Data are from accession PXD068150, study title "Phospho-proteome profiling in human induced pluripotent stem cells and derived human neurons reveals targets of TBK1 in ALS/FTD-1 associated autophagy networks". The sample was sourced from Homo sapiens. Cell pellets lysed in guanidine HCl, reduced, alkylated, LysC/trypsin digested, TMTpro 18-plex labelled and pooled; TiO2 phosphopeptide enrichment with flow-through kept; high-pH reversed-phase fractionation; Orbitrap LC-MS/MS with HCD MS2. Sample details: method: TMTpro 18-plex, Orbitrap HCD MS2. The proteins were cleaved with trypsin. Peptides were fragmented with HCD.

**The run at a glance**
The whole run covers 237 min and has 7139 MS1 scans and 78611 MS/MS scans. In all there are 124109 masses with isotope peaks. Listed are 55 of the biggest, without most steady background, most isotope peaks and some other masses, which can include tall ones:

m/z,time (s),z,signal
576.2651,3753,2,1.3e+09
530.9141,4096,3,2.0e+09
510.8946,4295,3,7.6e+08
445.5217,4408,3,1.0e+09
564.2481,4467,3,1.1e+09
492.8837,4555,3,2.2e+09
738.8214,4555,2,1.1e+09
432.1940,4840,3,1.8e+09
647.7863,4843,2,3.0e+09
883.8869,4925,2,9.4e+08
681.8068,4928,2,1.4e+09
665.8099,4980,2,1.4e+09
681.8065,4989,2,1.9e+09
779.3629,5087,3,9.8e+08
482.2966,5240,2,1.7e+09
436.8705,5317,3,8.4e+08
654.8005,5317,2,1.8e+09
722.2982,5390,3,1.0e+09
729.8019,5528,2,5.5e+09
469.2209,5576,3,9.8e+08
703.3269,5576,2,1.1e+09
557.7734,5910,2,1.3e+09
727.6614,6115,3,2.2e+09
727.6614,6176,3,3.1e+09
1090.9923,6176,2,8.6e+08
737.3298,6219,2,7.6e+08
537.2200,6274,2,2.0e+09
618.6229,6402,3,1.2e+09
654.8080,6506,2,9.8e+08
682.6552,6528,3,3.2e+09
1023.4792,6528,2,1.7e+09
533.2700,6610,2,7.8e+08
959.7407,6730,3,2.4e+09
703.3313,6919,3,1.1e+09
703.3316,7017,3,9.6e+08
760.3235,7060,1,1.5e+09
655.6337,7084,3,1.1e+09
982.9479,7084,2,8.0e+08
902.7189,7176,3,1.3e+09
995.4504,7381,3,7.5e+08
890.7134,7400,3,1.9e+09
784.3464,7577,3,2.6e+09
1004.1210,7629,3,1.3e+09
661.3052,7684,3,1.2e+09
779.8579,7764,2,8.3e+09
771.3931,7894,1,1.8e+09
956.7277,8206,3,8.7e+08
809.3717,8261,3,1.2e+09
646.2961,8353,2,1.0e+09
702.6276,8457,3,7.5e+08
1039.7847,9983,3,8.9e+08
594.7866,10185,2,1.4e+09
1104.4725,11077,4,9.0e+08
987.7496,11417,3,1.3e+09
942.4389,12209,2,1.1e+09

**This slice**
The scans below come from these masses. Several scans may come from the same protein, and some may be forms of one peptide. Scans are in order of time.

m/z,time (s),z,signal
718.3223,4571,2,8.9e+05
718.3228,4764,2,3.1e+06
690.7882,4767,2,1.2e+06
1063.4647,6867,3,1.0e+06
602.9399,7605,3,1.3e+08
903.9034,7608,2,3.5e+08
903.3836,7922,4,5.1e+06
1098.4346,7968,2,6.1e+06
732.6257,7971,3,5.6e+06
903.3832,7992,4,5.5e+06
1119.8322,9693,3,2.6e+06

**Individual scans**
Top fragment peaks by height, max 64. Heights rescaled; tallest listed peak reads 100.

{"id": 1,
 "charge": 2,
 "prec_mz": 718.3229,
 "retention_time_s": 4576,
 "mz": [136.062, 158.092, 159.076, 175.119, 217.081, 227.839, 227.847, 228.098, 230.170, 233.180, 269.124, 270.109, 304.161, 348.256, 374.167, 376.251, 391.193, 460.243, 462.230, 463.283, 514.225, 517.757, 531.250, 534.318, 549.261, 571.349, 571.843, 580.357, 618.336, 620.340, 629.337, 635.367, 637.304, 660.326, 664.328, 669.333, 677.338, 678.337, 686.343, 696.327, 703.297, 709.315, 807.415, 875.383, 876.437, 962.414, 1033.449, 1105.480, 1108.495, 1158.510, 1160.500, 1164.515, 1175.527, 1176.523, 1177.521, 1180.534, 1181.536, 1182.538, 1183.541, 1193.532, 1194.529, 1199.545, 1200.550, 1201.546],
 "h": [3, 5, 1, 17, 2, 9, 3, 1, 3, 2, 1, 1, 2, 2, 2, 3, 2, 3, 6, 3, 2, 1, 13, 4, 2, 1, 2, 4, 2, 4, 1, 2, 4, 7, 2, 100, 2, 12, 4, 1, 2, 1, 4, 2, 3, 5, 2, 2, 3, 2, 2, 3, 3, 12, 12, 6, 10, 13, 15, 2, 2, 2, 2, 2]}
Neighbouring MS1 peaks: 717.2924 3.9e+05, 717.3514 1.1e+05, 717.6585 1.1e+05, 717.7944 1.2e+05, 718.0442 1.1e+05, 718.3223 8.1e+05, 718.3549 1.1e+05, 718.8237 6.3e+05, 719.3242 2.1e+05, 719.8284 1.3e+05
Peak annotations: 175.119 is y1, 304.161 is y2, 391.193 is y3, 462.230 is y4, 376.251 is b1, 463.283 is b2, 534.318 is b3, 635.367 is b4, 807.415 is b6, 158.092 is y1-NH3, 374.167 is y3-NH3, 531.250 is y5-H3PO4, 703.297 is y7-H3PO4, 875.383 is y9-H3PO4, 962.414 is y10-H3PO4, 876.437 is b7-H3PO4, 348.256 is a1, 669.333 is prec-H3PO4^2, 709.315 is prec-H2O^2, 159.076 is internal SA, 217.081 is internal SE
Candidates: {"[TMTpro]-ASATGDS[Phospho]ASER": "firm, 99%"}

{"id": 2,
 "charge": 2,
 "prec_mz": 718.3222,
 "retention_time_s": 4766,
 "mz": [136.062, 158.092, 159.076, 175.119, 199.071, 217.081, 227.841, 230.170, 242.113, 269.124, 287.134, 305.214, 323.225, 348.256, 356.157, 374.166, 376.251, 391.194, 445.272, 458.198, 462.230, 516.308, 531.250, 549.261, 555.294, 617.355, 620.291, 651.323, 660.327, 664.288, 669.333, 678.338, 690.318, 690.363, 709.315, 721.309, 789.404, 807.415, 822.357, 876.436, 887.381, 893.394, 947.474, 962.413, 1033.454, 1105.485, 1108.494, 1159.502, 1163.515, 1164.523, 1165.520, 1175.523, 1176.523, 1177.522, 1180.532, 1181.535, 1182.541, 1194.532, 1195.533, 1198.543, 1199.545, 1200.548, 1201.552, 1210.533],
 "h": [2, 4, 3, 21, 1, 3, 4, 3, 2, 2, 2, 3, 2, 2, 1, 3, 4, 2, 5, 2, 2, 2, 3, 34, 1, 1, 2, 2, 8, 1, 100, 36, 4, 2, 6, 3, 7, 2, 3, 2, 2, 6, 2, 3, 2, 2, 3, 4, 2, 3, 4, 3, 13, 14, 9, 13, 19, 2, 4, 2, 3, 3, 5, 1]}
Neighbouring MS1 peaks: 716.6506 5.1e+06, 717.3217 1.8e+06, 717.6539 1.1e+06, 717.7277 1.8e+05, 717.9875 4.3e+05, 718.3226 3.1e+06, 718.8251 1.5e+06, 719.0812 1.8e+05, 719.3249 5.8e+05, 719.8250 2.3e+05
The same precursor as scan 1, but 3 min later. A modification may sit on another residue here, which would move the fragments between the two sites. The peaks in common include scan 1's b1, y1, y3 and y4.
Peak annotations: 175.119 is y1, 391.194 is y3, 462.230 is y4, 549.261 is y5, 664.288 is y6, 721.309 is y7, 822.357 is y8, 893.394 is y9, 376.251 is b1, 887.381 is b6, 158.092 is y1-NH3, 287.134 is y2-NH3, 374.166 is y3-NH3, 531.250 is y5-H2O, 962.413 is y10-H3PO4, 445.272 is b2-H3PO4, 516.308 is b3-H3PO4, 617.355 is b4-H3PO4, 789.404 is b6-H3PO4, 876.436 is b7-H3PO4, 947.474 is b8-H3PO4, 348.256 is a1, 669.333 is prec-H3PO4^2, 709.315 is prec-H2O^2, 159.076 is internal TG, 199.071 is internal SE-H2O, 217.081 is internal SE, 305.214 is whole tag
Candidates: {"[TMTpro]-AS[Phospho]ATGDSASER": "firm, 99%"}

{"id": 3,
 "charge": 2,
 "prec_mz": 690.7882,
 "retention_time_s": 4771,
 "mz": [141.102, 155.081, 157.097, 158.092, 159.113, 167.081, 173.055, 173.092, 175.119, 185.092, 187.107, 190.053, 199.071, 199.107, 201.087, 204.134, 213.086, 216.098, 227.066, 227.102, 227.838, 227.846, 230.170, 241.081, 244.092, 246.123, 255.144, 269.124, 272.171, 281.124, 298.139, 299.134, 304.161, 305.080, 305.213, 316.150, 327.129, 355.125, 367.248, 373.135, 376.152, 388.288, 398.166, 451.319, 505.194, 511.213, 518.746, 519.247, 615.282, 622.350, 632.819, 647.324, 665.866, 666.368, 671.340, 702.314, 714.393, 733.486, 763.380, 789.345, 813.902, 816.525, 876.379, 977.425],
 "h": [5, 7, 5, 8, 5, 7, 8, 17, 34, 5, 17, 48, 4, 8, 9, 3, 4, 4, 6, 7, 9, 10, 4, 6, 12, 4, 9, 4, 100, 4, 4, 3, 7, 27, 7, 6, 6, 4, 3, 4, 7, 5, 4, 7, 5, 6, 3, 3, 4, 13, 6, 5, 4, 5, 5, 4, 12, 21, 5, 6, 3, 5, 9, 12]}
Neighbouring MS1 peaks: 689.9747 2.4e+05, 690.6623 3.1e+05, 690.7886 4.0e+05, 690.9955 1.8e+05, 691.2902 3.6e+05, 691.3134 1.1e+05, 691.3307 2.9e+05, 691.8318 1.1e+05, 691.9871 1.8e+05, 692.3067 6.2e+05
Peak annotations: 175.119 is y1, 272.171 is y2, 615.282 is y7, 702.314 is y8, 789.345 is y9, 876.379 is y10, 977.425 is y11, 190.053 is b1, 305.080 is b2, 505.194 is b4, 158.092 is y1-NH3, 255.144 is y2-NH3, 241.081 is b2-CH4SO, 376.152 is a3, 173.055 is internal GD, 185.092 is internal DP-CO, 213.086 is internal DP, 298.139 is internal DVT-H2O, 316.150 is internal DVT, 327.129 is internal GGDP
Candidates: {"[Acetyl]-M[Oxidation]DVTSSSGGGGDPR": "firm, 99%"}

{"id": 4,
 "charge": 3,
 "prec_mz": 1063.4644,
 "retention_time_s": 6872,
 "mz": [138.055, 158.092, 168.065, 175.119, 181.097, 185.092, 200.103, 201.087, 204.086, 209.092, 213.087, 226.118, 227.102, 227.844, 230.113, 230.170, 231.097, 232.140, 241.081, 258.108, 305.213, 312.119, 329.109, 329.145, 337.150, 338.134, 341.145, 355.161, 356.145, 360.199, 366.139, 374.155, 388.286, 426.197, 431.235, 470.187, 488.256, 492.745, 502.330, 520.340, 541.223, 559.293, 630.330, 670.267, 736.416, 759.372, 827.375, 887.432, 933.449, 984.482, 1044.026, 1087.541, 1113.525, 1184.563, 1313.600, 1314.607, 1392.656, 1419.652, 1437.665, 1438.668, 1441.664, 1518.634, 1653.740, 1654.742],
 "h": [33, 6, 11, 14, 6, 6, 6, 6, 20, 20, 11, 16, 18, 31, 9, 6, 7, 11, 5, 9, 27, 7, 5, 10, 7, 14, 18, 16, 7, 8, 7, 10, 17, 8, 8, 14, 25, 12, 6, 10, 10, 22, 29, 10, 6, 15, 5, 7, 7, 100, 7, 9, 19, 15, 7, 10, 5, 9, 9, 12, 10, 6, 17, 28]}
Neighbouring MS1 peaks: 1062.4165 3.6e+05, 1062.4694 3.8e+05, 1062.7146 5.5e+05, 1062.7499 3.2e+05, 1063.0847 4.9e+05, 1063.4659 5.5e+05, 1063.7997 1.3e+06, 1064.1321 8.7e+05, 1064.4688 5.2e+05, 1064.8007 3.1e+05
Peak annotations: 175.119 is y1, 232.140 is y2, 360.199 is y3, 431.235 is y4, 488.256 is y5, 559.293 is y6, 630.330 is y7, 759.372 is y8, 887.432 is y9, 984.482 is y10, 492.745 is y10^2, 1113.525 is y11, 1184.563 is y12, 1313.600 is y13, 1441.664 is y14, 1653.740 is y16, 827.375 is y16^2, 374.155 is b3, 158.092 is y1-NH3, 227.102 is b2-H2O, 356.145 is b3-H2O, 1437.665 is b11-H3PO4, 185.092 is internal PD-CO, 200.103 is internal AQ, 201.087 is internal EA, 213.087 is internal PD, 226.118 is internal PQ, 230.113 is internal QE-CO, 231.097 is internal TE, 258.108 is internal QE, 329.145 is internal QEA, 337.150 is internal EPQ-H2O, 341.145 is internal PDQ, 355.161 is internal EPQ, 426.197 is internal AEPQ, 470.187 is internal PDQE, 502.330 is internal SK[TMTpro]-H2O, 520.340 is internal SK[TMTpro], 541.223 is internal PDQEA, 670.267 is internal PDQEAE, 305.213 is whole tag, 1314.607 is y13 M+1, 1438.668 is b11-H3PO4 M+1, 1654.742 is y16 M+1
Candidates: {"[Acetyl]-TTESGSDS[Phospho]ESK[TMTpro]PDQEAEPQEAAGAQGR": "speculative, 30%", "[Acetyl]-TTESGS[Phospho]DSESK[TMTpro]PDQEAEPQEAAGAQGR": "speculative, 30%", "[Acetyl]-TTESGSDSES[Phospho]K[TMTpro]PDQEAEPQEAAGAQGR": "speculative, 25%", "[Acetyl]-TTES[Phospho]GSDSESK[TMTpro]PDQEAEPQEAAGAQGR": "speculative, 10%"}
These differ only in where the modification sits.

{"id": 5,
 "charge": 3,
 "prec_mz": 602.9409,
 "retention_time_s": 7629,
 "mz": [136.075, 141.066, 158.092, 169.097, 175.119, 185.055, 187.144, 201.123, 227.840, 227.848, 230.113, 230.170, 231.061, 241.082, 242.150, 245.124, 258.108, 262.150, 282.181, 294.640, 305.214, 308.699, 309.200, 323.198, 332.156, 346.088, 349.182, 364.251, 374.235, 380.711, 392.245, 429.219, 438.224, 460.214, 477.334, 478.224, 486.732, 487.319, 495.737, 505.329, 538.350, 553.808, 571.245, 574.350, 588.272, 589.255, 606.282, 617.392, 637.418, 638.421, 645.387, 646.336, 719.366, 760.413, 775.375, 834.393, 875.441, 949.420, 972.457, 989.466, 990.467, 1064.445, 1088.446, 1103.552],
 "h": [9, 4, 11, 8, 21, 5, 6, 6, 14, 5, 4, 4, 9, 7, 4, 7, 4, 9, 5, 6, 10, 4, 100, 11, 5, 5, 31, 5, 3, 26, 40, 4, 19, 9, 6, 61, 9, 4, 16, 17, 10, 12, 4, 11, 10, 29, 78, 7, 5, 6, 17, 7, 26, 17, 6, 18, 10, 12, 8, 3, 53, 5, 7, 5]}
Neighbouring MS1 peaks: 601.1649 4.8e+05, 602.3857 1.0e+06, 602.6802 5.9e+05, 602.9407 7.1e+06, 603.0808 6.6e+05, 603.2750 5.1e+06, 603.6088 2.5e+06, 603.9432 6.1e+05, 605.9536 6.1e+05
Peak annotations: 175.119 is y1, 262.150 is y2, 349.182 is y3, 478.224 is y4, 606.282 is y5, 719.366 is y6, 834.393 is y7, 949.420 is y8, 1064.445 is y9, 392.245 is b1, 505.329 is b2, 1088.446 is b7, 158.092 is y1-NH3, 245.124 is y2-NH3, 332.156 is y3-NH3, 460.214 is y4-H2O, 588.272 is y5-H2O, 589.255 is y5-NH3, 294.640 is y5-H2O^2, 487.319 is b2-H2O, 574.350 is b3-H3PO4, 645.387 is b4-H3PO4, 760.413 is b5-H3PO4, 875.441 is b6-H3PO4, 990.467 is b7-H3PO4, 1103.552 is b8-H3PO4, 364.251 is a1, 477.334 is a2, 230.113 is internal QE-CO, 231.061 is internal DD, 242.150 is internal LQ, 258.108 is internal QE, 346.088 is internal DDD, 305.214 is whole tag
Candidates: {"[TMTpro]-SIS[Phospho]ADDDLQESSR": "firm, 99%"}

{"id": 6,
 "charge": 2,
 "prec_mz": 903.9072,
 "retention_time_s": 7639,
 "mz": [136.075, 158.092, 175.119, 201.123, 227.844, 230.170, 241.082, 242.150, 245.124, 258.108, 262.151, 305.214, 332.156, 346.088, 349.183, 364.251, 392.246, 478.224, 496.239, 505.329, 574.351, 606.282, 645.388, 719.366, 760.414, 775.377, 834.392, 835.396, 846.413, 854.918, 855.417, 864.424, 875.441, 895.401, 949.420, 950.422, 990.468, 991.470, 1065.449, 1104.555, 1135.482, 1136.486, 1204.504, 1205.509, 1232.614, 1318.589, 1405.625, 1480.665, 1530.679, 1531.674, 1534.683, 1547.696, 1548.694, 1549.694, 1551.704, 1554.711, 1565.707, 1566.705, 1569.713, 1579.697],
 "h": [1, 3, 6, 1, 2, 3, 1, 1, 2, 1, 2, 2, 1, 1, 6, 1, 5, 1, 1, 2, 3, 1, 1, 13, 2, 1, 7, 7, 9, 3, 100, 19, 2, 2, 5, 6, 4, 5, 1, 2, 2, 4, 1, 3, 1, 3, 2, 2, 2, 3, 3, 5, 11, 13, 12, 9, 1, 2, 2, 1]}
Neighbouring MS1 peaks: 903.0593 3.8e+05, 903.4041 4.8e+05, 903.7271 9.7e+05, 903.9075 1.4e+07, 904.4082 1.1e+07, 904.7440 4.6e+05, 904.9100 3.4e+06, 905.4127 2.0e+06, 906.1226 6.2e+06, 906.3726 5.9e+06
Same neutral mass as scan 5, in a different charge state and at about the same time. The peaks in common include that scan's y1, y2, y3, y4, y5, y6, y7 and y8.
Peak annotations: 175.119 is y1, 262.151 is y2, 349.183 is y3, 478.224 is y4, 606.282 is y5, 719.366 is y6, 834.392 is y7, 949.420 is y8, 1135.482 is y10, 392.246 is b1, 505.329 is b2, 158.092 is y1-NH3, 245.124 is y2-NH3, 332.156 is y3-NH3, 1204.504 is y11-H3PO4, 574.351 is b3-H3PO4, 645.388 is b4-H3PO4, 760.414 is b5-H3PO4, 875.441 is b6-H3PO4, 990.468 is b7-H3PO4, 364.251 is a1, 854.918 is prec-H3PO4^2, 346.088 is internal DDD, 305.214 is whole tag, 835.396 is y7 M+1, 950.422 is y8 M+1, 991.470 is b7-H3PO4 M+1
Candidates: {"[TMTpro]-SIS[Phospho]ADDDLQESSR": "firm, 99%"}

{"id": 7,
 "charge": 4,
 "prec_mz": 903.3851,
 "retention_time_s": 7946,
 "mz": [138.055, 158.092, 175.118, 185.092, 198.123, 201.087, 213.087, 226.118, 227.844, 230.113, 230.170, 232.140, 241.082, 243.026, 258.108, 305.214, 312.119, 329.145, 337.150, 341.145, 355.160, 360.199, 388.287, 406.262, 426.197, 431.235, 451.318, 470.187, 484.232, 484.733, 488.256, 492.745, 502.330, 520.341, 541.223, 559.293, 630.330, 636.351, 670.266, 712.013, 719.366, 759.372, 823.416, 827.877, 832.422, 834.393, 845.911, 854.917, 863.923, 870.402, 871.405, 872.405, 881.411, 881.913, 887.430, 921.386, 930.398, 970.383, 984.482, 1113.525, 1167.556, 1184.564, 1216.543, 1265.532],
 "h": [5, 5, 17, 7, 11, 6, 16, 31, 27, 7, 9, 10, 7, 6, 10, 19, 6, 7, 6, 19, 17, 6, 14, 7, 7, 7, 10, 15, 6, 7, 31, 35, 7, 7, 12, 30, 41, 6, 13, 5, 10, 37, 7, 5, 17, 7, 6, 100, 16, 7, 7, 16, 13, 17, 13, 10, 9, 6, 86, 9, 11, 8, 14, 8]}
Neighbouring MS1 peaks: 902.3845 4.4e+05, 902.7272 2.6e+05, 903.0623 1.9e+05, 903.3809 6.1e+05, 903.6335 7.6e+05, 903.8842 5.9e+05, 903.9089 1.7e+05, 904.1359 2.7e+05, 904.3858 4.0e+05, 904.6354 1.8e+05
Peak annotations: 175.118 is y1, 232.140 is y2, 360.199 is y3, 431.235 is y4, 488.256 is y5, 559.293 is y6, 630.330 is y7, 759.372 is y8, 887.430 is y9, 984.482 is y10, 492.745 is y10^2, 1113.525 is y11, 1184.564 is y12, 406.262 is b1, 636.351 is b3, 158.092 is y1-NH3, 870.402 is y9-NH3, 484.232 is y10-NH3^2, 930.398 is b11-H3PO4^2, 970.383 is b11-H2O^2, 185.092 is internal PD-CO, 198.123 is internal PQ-CO, 201.087 is internal EA, 213.087 is internal PD, 226.118 is internal PQ, 230.113 is internal QE-CO, 258.108 is internal QE, 329.145 is internal QEA, 337.150 is internal EPQ-H2O, 341.145 is internal PDQ, 355.160 is internal EPQ, 426.197 is internal AEPQ, 470.187 is internal PDQE, 541.223 is internal PDQEA, 670.266 is internal PDQEAE, 305.214 is whole tag, 484.733 is y10-NH3^2 M+1, 871.405 is y9-NH3 M+1
Candidates: {"[TMTpro]-TTES[Phospho]GSDS[Phospho]ES[Phospho]K[TMTpro]PDQEAEPQEAAGAQGR": "speculative, 30%", "[TMTpro]-TTES[Phospho]GS[Phospho]DS[Phospho]ESK[TMTpro]PDQEAEPQEAAGAQGR": "speculative, 25%", "[TMTpro]-TTES[Phospho]GS[Phospho]DSES[Phospho]K[TMTpro]PDQEAEPQEAAGAQGR": "speculative, 20%", "[TMTpro]-TTESGS[Phospho]DS[Phospho]ES[Phospho]K[TMTpro]PDQEAEPQEAAGAQGR": "speculative, 10%", "something else": "speculative, 15%"}
These differ only in where the modification sits.

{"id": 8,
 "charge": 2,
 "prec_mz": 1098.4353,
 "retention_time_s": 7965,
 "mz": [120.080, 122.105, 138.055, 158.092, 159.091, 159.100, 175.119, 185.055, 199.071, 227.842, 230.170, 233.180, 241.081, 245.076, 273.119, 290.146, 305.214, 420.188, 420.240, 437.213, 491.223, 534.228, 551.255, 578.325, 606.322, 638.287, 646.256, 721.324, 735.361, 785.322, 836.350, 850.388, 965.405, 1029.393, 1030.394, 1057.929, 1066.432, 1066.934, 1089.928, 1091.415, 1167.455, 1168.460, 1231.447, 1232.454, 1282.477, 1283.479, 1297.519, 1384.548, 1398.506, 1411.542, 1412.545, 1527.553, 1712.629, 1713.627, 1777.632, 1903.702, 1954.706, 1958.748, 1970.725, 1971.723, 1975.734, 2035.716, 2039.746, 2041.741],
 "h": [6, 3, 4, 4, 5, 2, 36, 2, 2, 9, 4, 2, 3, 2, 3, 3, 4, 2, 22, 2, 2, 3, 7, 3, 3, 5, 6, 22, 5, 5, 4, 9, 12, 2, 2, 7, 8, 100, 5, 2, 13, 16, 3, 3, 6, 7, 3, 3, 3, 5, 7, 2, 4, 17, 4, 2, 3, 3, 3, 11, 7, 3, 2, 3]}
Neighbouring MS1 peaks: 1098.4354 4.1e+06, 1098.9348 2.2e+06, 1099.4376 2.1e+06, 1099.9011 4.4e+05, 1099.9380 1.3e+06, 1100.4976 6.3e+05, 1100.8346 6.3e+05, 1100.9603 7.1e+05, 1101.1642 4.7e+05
Peak annotations: 175.119 is y1, 290.146 is y2, 437.213 is y3, 551.255 is y4, 638.287 is y5, 785.322 is y6, 1029.393 is y8, 1231.447 is y10, 420.240 is b1, 606.322 is b2, 735.361 is b3, 850.388 is b4, 965.405 is b5, 1411.542 is b9, 158.092 is y1-NH3, 273.119 is y2-NH3, 420.188 is y3-NH3, 534.228 is y4-NH3, 721.324 is y6-CH4SO, 836.350 is y7-CH4SO, 1167.455 is y10-CH4SO, 1282.477 is y11-CH4SO, 1712.629 is y14-CH4SO, 578.325 is a2, 1066.432 is prec-CH4SO^2, 1089.928 is prec-NH3^2, 120.080 is Imm-F, 159.091 is Imm-W, 305.214 is whole tag, 1030.394 is y8 M+1, 1168.460 is y10-CH4SO M+1, 1232.454 is y10 M+1, 1283.479 is y11-CH4SO M+1, 1412.545 is b9 M+1
Candidates: {"[TMTpro]-DWEDDSDEDM[Oxidation]SNFDR": "firm, 99%"}

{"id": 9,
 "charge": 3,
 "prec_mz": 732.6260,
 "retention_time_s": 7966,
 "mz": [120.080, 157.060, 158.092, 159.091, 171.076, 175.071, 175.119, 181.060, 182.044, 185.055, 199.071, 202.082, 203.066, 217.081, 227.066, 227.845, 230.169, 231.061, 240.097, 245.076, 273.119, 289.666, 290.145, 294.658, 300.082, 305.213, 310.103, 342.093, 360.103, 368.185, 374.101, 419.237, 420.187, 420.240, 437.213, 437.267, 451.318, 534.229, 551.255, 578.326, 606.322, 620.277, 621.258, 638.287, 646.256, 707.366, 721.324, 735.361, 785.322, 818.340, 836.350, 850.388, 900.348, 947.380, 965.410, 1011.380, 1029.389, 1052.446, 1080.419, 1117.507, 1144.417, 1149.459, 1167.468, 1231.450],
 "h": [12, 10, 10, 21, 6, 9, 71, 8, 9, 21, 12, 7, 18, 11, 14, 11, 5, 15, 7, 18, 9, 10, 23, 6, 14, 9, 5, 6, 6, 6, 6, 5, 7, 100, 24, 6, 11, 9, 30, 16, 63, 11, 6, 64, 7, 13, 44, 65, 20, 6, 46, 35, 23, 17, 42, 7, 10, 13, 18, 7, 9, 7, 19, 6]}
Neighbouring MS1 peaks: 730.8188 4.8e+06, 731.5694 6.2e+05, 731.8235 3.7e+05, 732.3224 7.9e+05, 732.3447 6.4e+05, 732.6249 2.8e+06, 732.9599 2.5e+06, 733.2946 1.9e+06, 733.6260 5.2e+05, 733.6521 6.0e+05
The same neutral mass as scan 8, at another charge and at about the same time. Recurring here: scan 8's y1, y2, y3, y4, y5, y6, y8 and y10.
Peak annotations: 175.119 is y1, 290.145 is y2, 437.213 is y3, 551.255 is y4, 638.287 is y5, 785.322 is y6, 900.348 is y7, 1029.389 is y8, 1144.417 is y9, 1231.450 is y10, 420.240 is b1, 606.322 is b2, 735.361 is b3, 850.388 is b4, 965.410 is b5, 1052.446 is b6, 1167.468 is b7, 158.092 is y1-NH3, 273.119 is y2-NH3, 420.187 is y3-NH3, 534.229 is y4-NH3, 620.277 is y5-H2O, 621.258 is y5-NH3, 721.324 is y6-CH4SO, 836.350 is y7-CH4SO, 1011.380 is y8-H2O, 1080.419 is y9-CH4SO, 1149.459 is b7-H2O, 578.326 is a2, 707.366 is a3, 175.071 is internal DS-CO, 185.055 is internal DS-H2O, 202.082 is internal SN, 203.066 is internal DS, 217.081 is internal ED-CO, 227.066 is internal ED-H2O, 231.061 is internal DD, 245.076 is internal ED, 342.093 is internal EDD-H2O, 360.103 is internal EDD, 120.080 is Imm-F, 159.091 is Imm-W, 305.213 is whole tag
Candidates: {"[TMTpro]-DWEDDSDEDM[Oxidation]SNFDR": "firm, 99%"}

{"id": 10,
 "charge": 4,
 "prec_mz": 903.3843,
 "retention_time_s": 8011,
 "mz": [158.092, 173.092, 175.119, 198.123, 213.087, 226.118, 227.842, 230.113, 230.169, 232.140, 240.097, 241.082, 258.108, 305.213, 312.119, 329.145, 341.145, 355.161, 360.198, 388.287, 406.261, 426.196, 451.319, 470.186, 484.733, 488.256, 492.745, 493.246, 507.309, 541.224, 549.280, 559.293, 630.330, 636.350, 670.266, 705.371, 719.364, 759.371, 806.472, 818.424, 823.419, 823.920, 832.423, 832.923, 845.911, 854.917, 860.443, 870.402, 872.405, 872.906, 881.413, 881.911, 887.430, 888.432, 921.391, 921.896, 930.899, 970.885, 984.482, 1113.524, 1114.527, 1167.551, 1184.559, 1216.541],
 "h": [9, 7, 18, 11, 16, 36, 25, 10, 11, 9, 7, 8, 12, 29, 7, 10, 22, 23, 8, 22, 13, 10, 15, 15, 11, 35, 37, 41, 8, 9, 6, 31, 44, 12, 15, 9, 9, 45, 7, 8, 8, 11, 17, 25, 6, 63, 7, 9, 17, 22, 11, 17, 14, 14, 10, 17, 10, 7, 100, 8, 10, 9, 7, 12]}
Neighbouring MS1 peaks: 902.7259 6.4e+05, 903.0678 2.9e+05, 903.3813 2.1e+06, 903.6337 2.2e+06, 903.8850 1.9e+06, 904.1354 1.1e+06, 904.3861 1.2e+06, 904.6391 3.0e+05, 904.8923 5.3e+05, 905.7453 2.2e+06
Peak annotations: 175.119 is y1, 232.140 is y2, 360.198 is y3, 488.256 is y5, 559.293 is y6, 630.330 is y7, 759.371 is y8, 887.430 is y9, 984.482 is y10, 492.745 is y10^2, 1113.524 is y11, 1184.559 is y12, 406.261 is b1, 507.309 is b2, 636.350 is b3, 158.092 is y1-NH3, 870.402 is y9-NH3, 705.371 is b4-H3PO4, 329.145 is internal QEA, 341.145 is internal PDQ, 355.161 is internal EPQ, 426.196 is internal AEPQ, 470.186 is internal PDQE, 541.224 is internal PDQEA, 670.266 is internal PDQEAE, 305.213 is whole tag, 493.246 is y10^2 M+1, 888.432 is y9 M+1, 1114.527 is y11 M+1
Candidates: {"[TMTpro]-TTES[Phospho]GS[Phospho]DS[Phospho]ESK[TMTpro]PDQEAEPQEAAGAQGR": "speculative, 35%", "[TMTpro]-TTES[Phospho]GSDS[Phospho]ES[Phospho]K[TMTpro]PDQEAEPQEAAGAQGR": "speculative, 30%", "[TMTpro]-TTES[Phospho]GS[Phospho]DSES[Phospho]K[TMTpro]PDQEAEPQEAAGAQGR": "speculative, 25%", "[TMTpro]-TTESGS[Phospho]DS[Phospho]ES[Phospho]K[TMTpro]PDQEAEPQEAAGAQGR": "speculative, 5%"}
These differ only in where the modification sits.

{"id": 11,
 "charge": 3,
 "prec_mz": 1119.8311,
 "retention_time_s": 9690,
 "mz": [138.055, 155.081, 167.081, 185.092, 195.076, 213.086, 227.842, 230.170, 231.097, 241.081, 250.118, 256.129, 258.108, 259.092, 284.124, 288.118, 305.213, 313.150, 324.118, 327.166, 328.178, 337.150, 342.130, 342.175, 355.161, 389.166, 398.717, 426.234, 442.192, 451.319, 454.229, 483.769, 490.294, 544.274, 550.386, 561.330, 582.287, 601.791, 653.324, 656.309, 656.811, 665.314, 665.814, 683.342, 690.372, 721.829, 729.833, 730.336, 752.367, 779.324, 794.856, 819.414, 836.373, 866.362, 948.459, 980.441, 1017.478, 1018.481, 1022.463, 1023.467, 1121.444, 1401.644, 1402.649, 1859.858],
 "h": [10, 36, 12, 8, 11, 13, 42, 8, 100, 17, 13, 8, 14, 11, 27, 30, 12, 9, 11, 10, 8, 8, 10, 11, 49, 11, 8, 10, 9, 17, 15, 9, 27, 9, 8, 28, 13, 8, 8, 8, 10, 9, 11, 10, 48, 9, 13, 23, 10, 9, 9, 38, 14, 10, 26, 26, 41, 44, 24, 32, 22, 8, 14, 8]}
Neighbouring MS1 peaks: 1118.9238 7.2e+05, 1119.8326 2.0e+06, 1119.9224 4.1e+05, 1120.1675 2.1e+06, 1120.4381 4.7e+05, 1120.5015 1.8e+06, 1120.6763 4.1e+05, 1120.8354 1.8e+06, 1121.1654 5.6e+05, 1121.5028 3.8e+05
Peak annotations: 231.097 is y2, 288.118 is y3, 389.166 is y4, 1401.644 is y15, 490.294 is b2, 561.330 is b3, 690.372 is b4, 819.414 is b5, 948.459 is b6, 213.086 is y2-H2O, 1017.478 is b7-H3PO4, 256.129 is internal TGP, 258.108 is internal GEA, 284.124 is internal PGE, 313.150 is internal PSQ, 355.161 is internal APGE, 442.192 is internal PSQE, 454.229 is internal PGEAV, 582.287 is internal PGEAVQ, 305.213 is whole tag, 1018.481 is b7-H3PO4 M+1, 1402.649 is y15 M+1
Candidates: {"[TMTpro]-GQAEEES[Phospho]PSQEETVAPGEAVQGSVSTTGPD": "good, 85%", "[TMTpro]-GQAEEESPS[Phospho]QEETVAPGEAVQGSVSTTGPD": "speculative, 5%"}
These differ only in where the modification sits.

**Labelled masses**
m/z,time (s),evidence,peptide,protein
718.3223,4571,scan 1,[TMTpro]-ASATGDS[Phospho]ASER,DDX17
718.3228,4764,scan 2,[TMTpro]-AS[Phospho]ATGDSASER,DDX17
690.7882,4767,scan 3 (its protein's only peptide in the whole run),[Acetyl]-M[Oxidation]DVTSSSGGGGDPR,CMIP (rests on one peptide)
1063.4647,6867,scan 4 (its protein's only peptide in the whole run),[Acetyl]-TTESGSDS[Phospho]ESK[TMTpro]PDQEAEPQEAAGAQGR (site uncertain),EPB41L3 (rests on one peptide)
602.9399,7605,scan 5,[TMTpro]-SIS[Phospho]ADDDLQESSR,NELFE
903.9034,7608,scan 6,[TMTpro]-SIS[Phospho]ADDDLQESSR,NELFE
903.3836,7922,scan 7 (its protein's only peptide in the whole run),[TMTpro]-TTES[Phospho]GSDS[Phospho]ES[Phospho]K[TMTpro]PDQEAEPQEAAGAQGR (site uncertain),EPB41L3 (rests on one peptide)
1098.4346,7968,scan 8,[TMTpro]-DWEDDSDEDM[Oxidation]SNFDR,PTGES3
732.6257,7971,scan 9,[TMTpro]-DWEDDSDEDM[Oxidation]SNFDR,PTGES3
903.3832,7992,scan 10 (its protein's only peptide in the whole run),[TMTpro]-TTES[Phospho]GS[Phospho]DS[Phospho]ESK[TMTpro]PDQEAEPQEAAGAQGR (site uncertain),EPB41L3 (rests on one peptide)
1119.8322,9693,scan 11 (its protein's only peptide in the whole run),[TMTpro]-GQAEEES[Phospho]PSQEETVAPGEAVQGSVSTTGPD (site uncertain),ZBTB37 (rests on one peptide)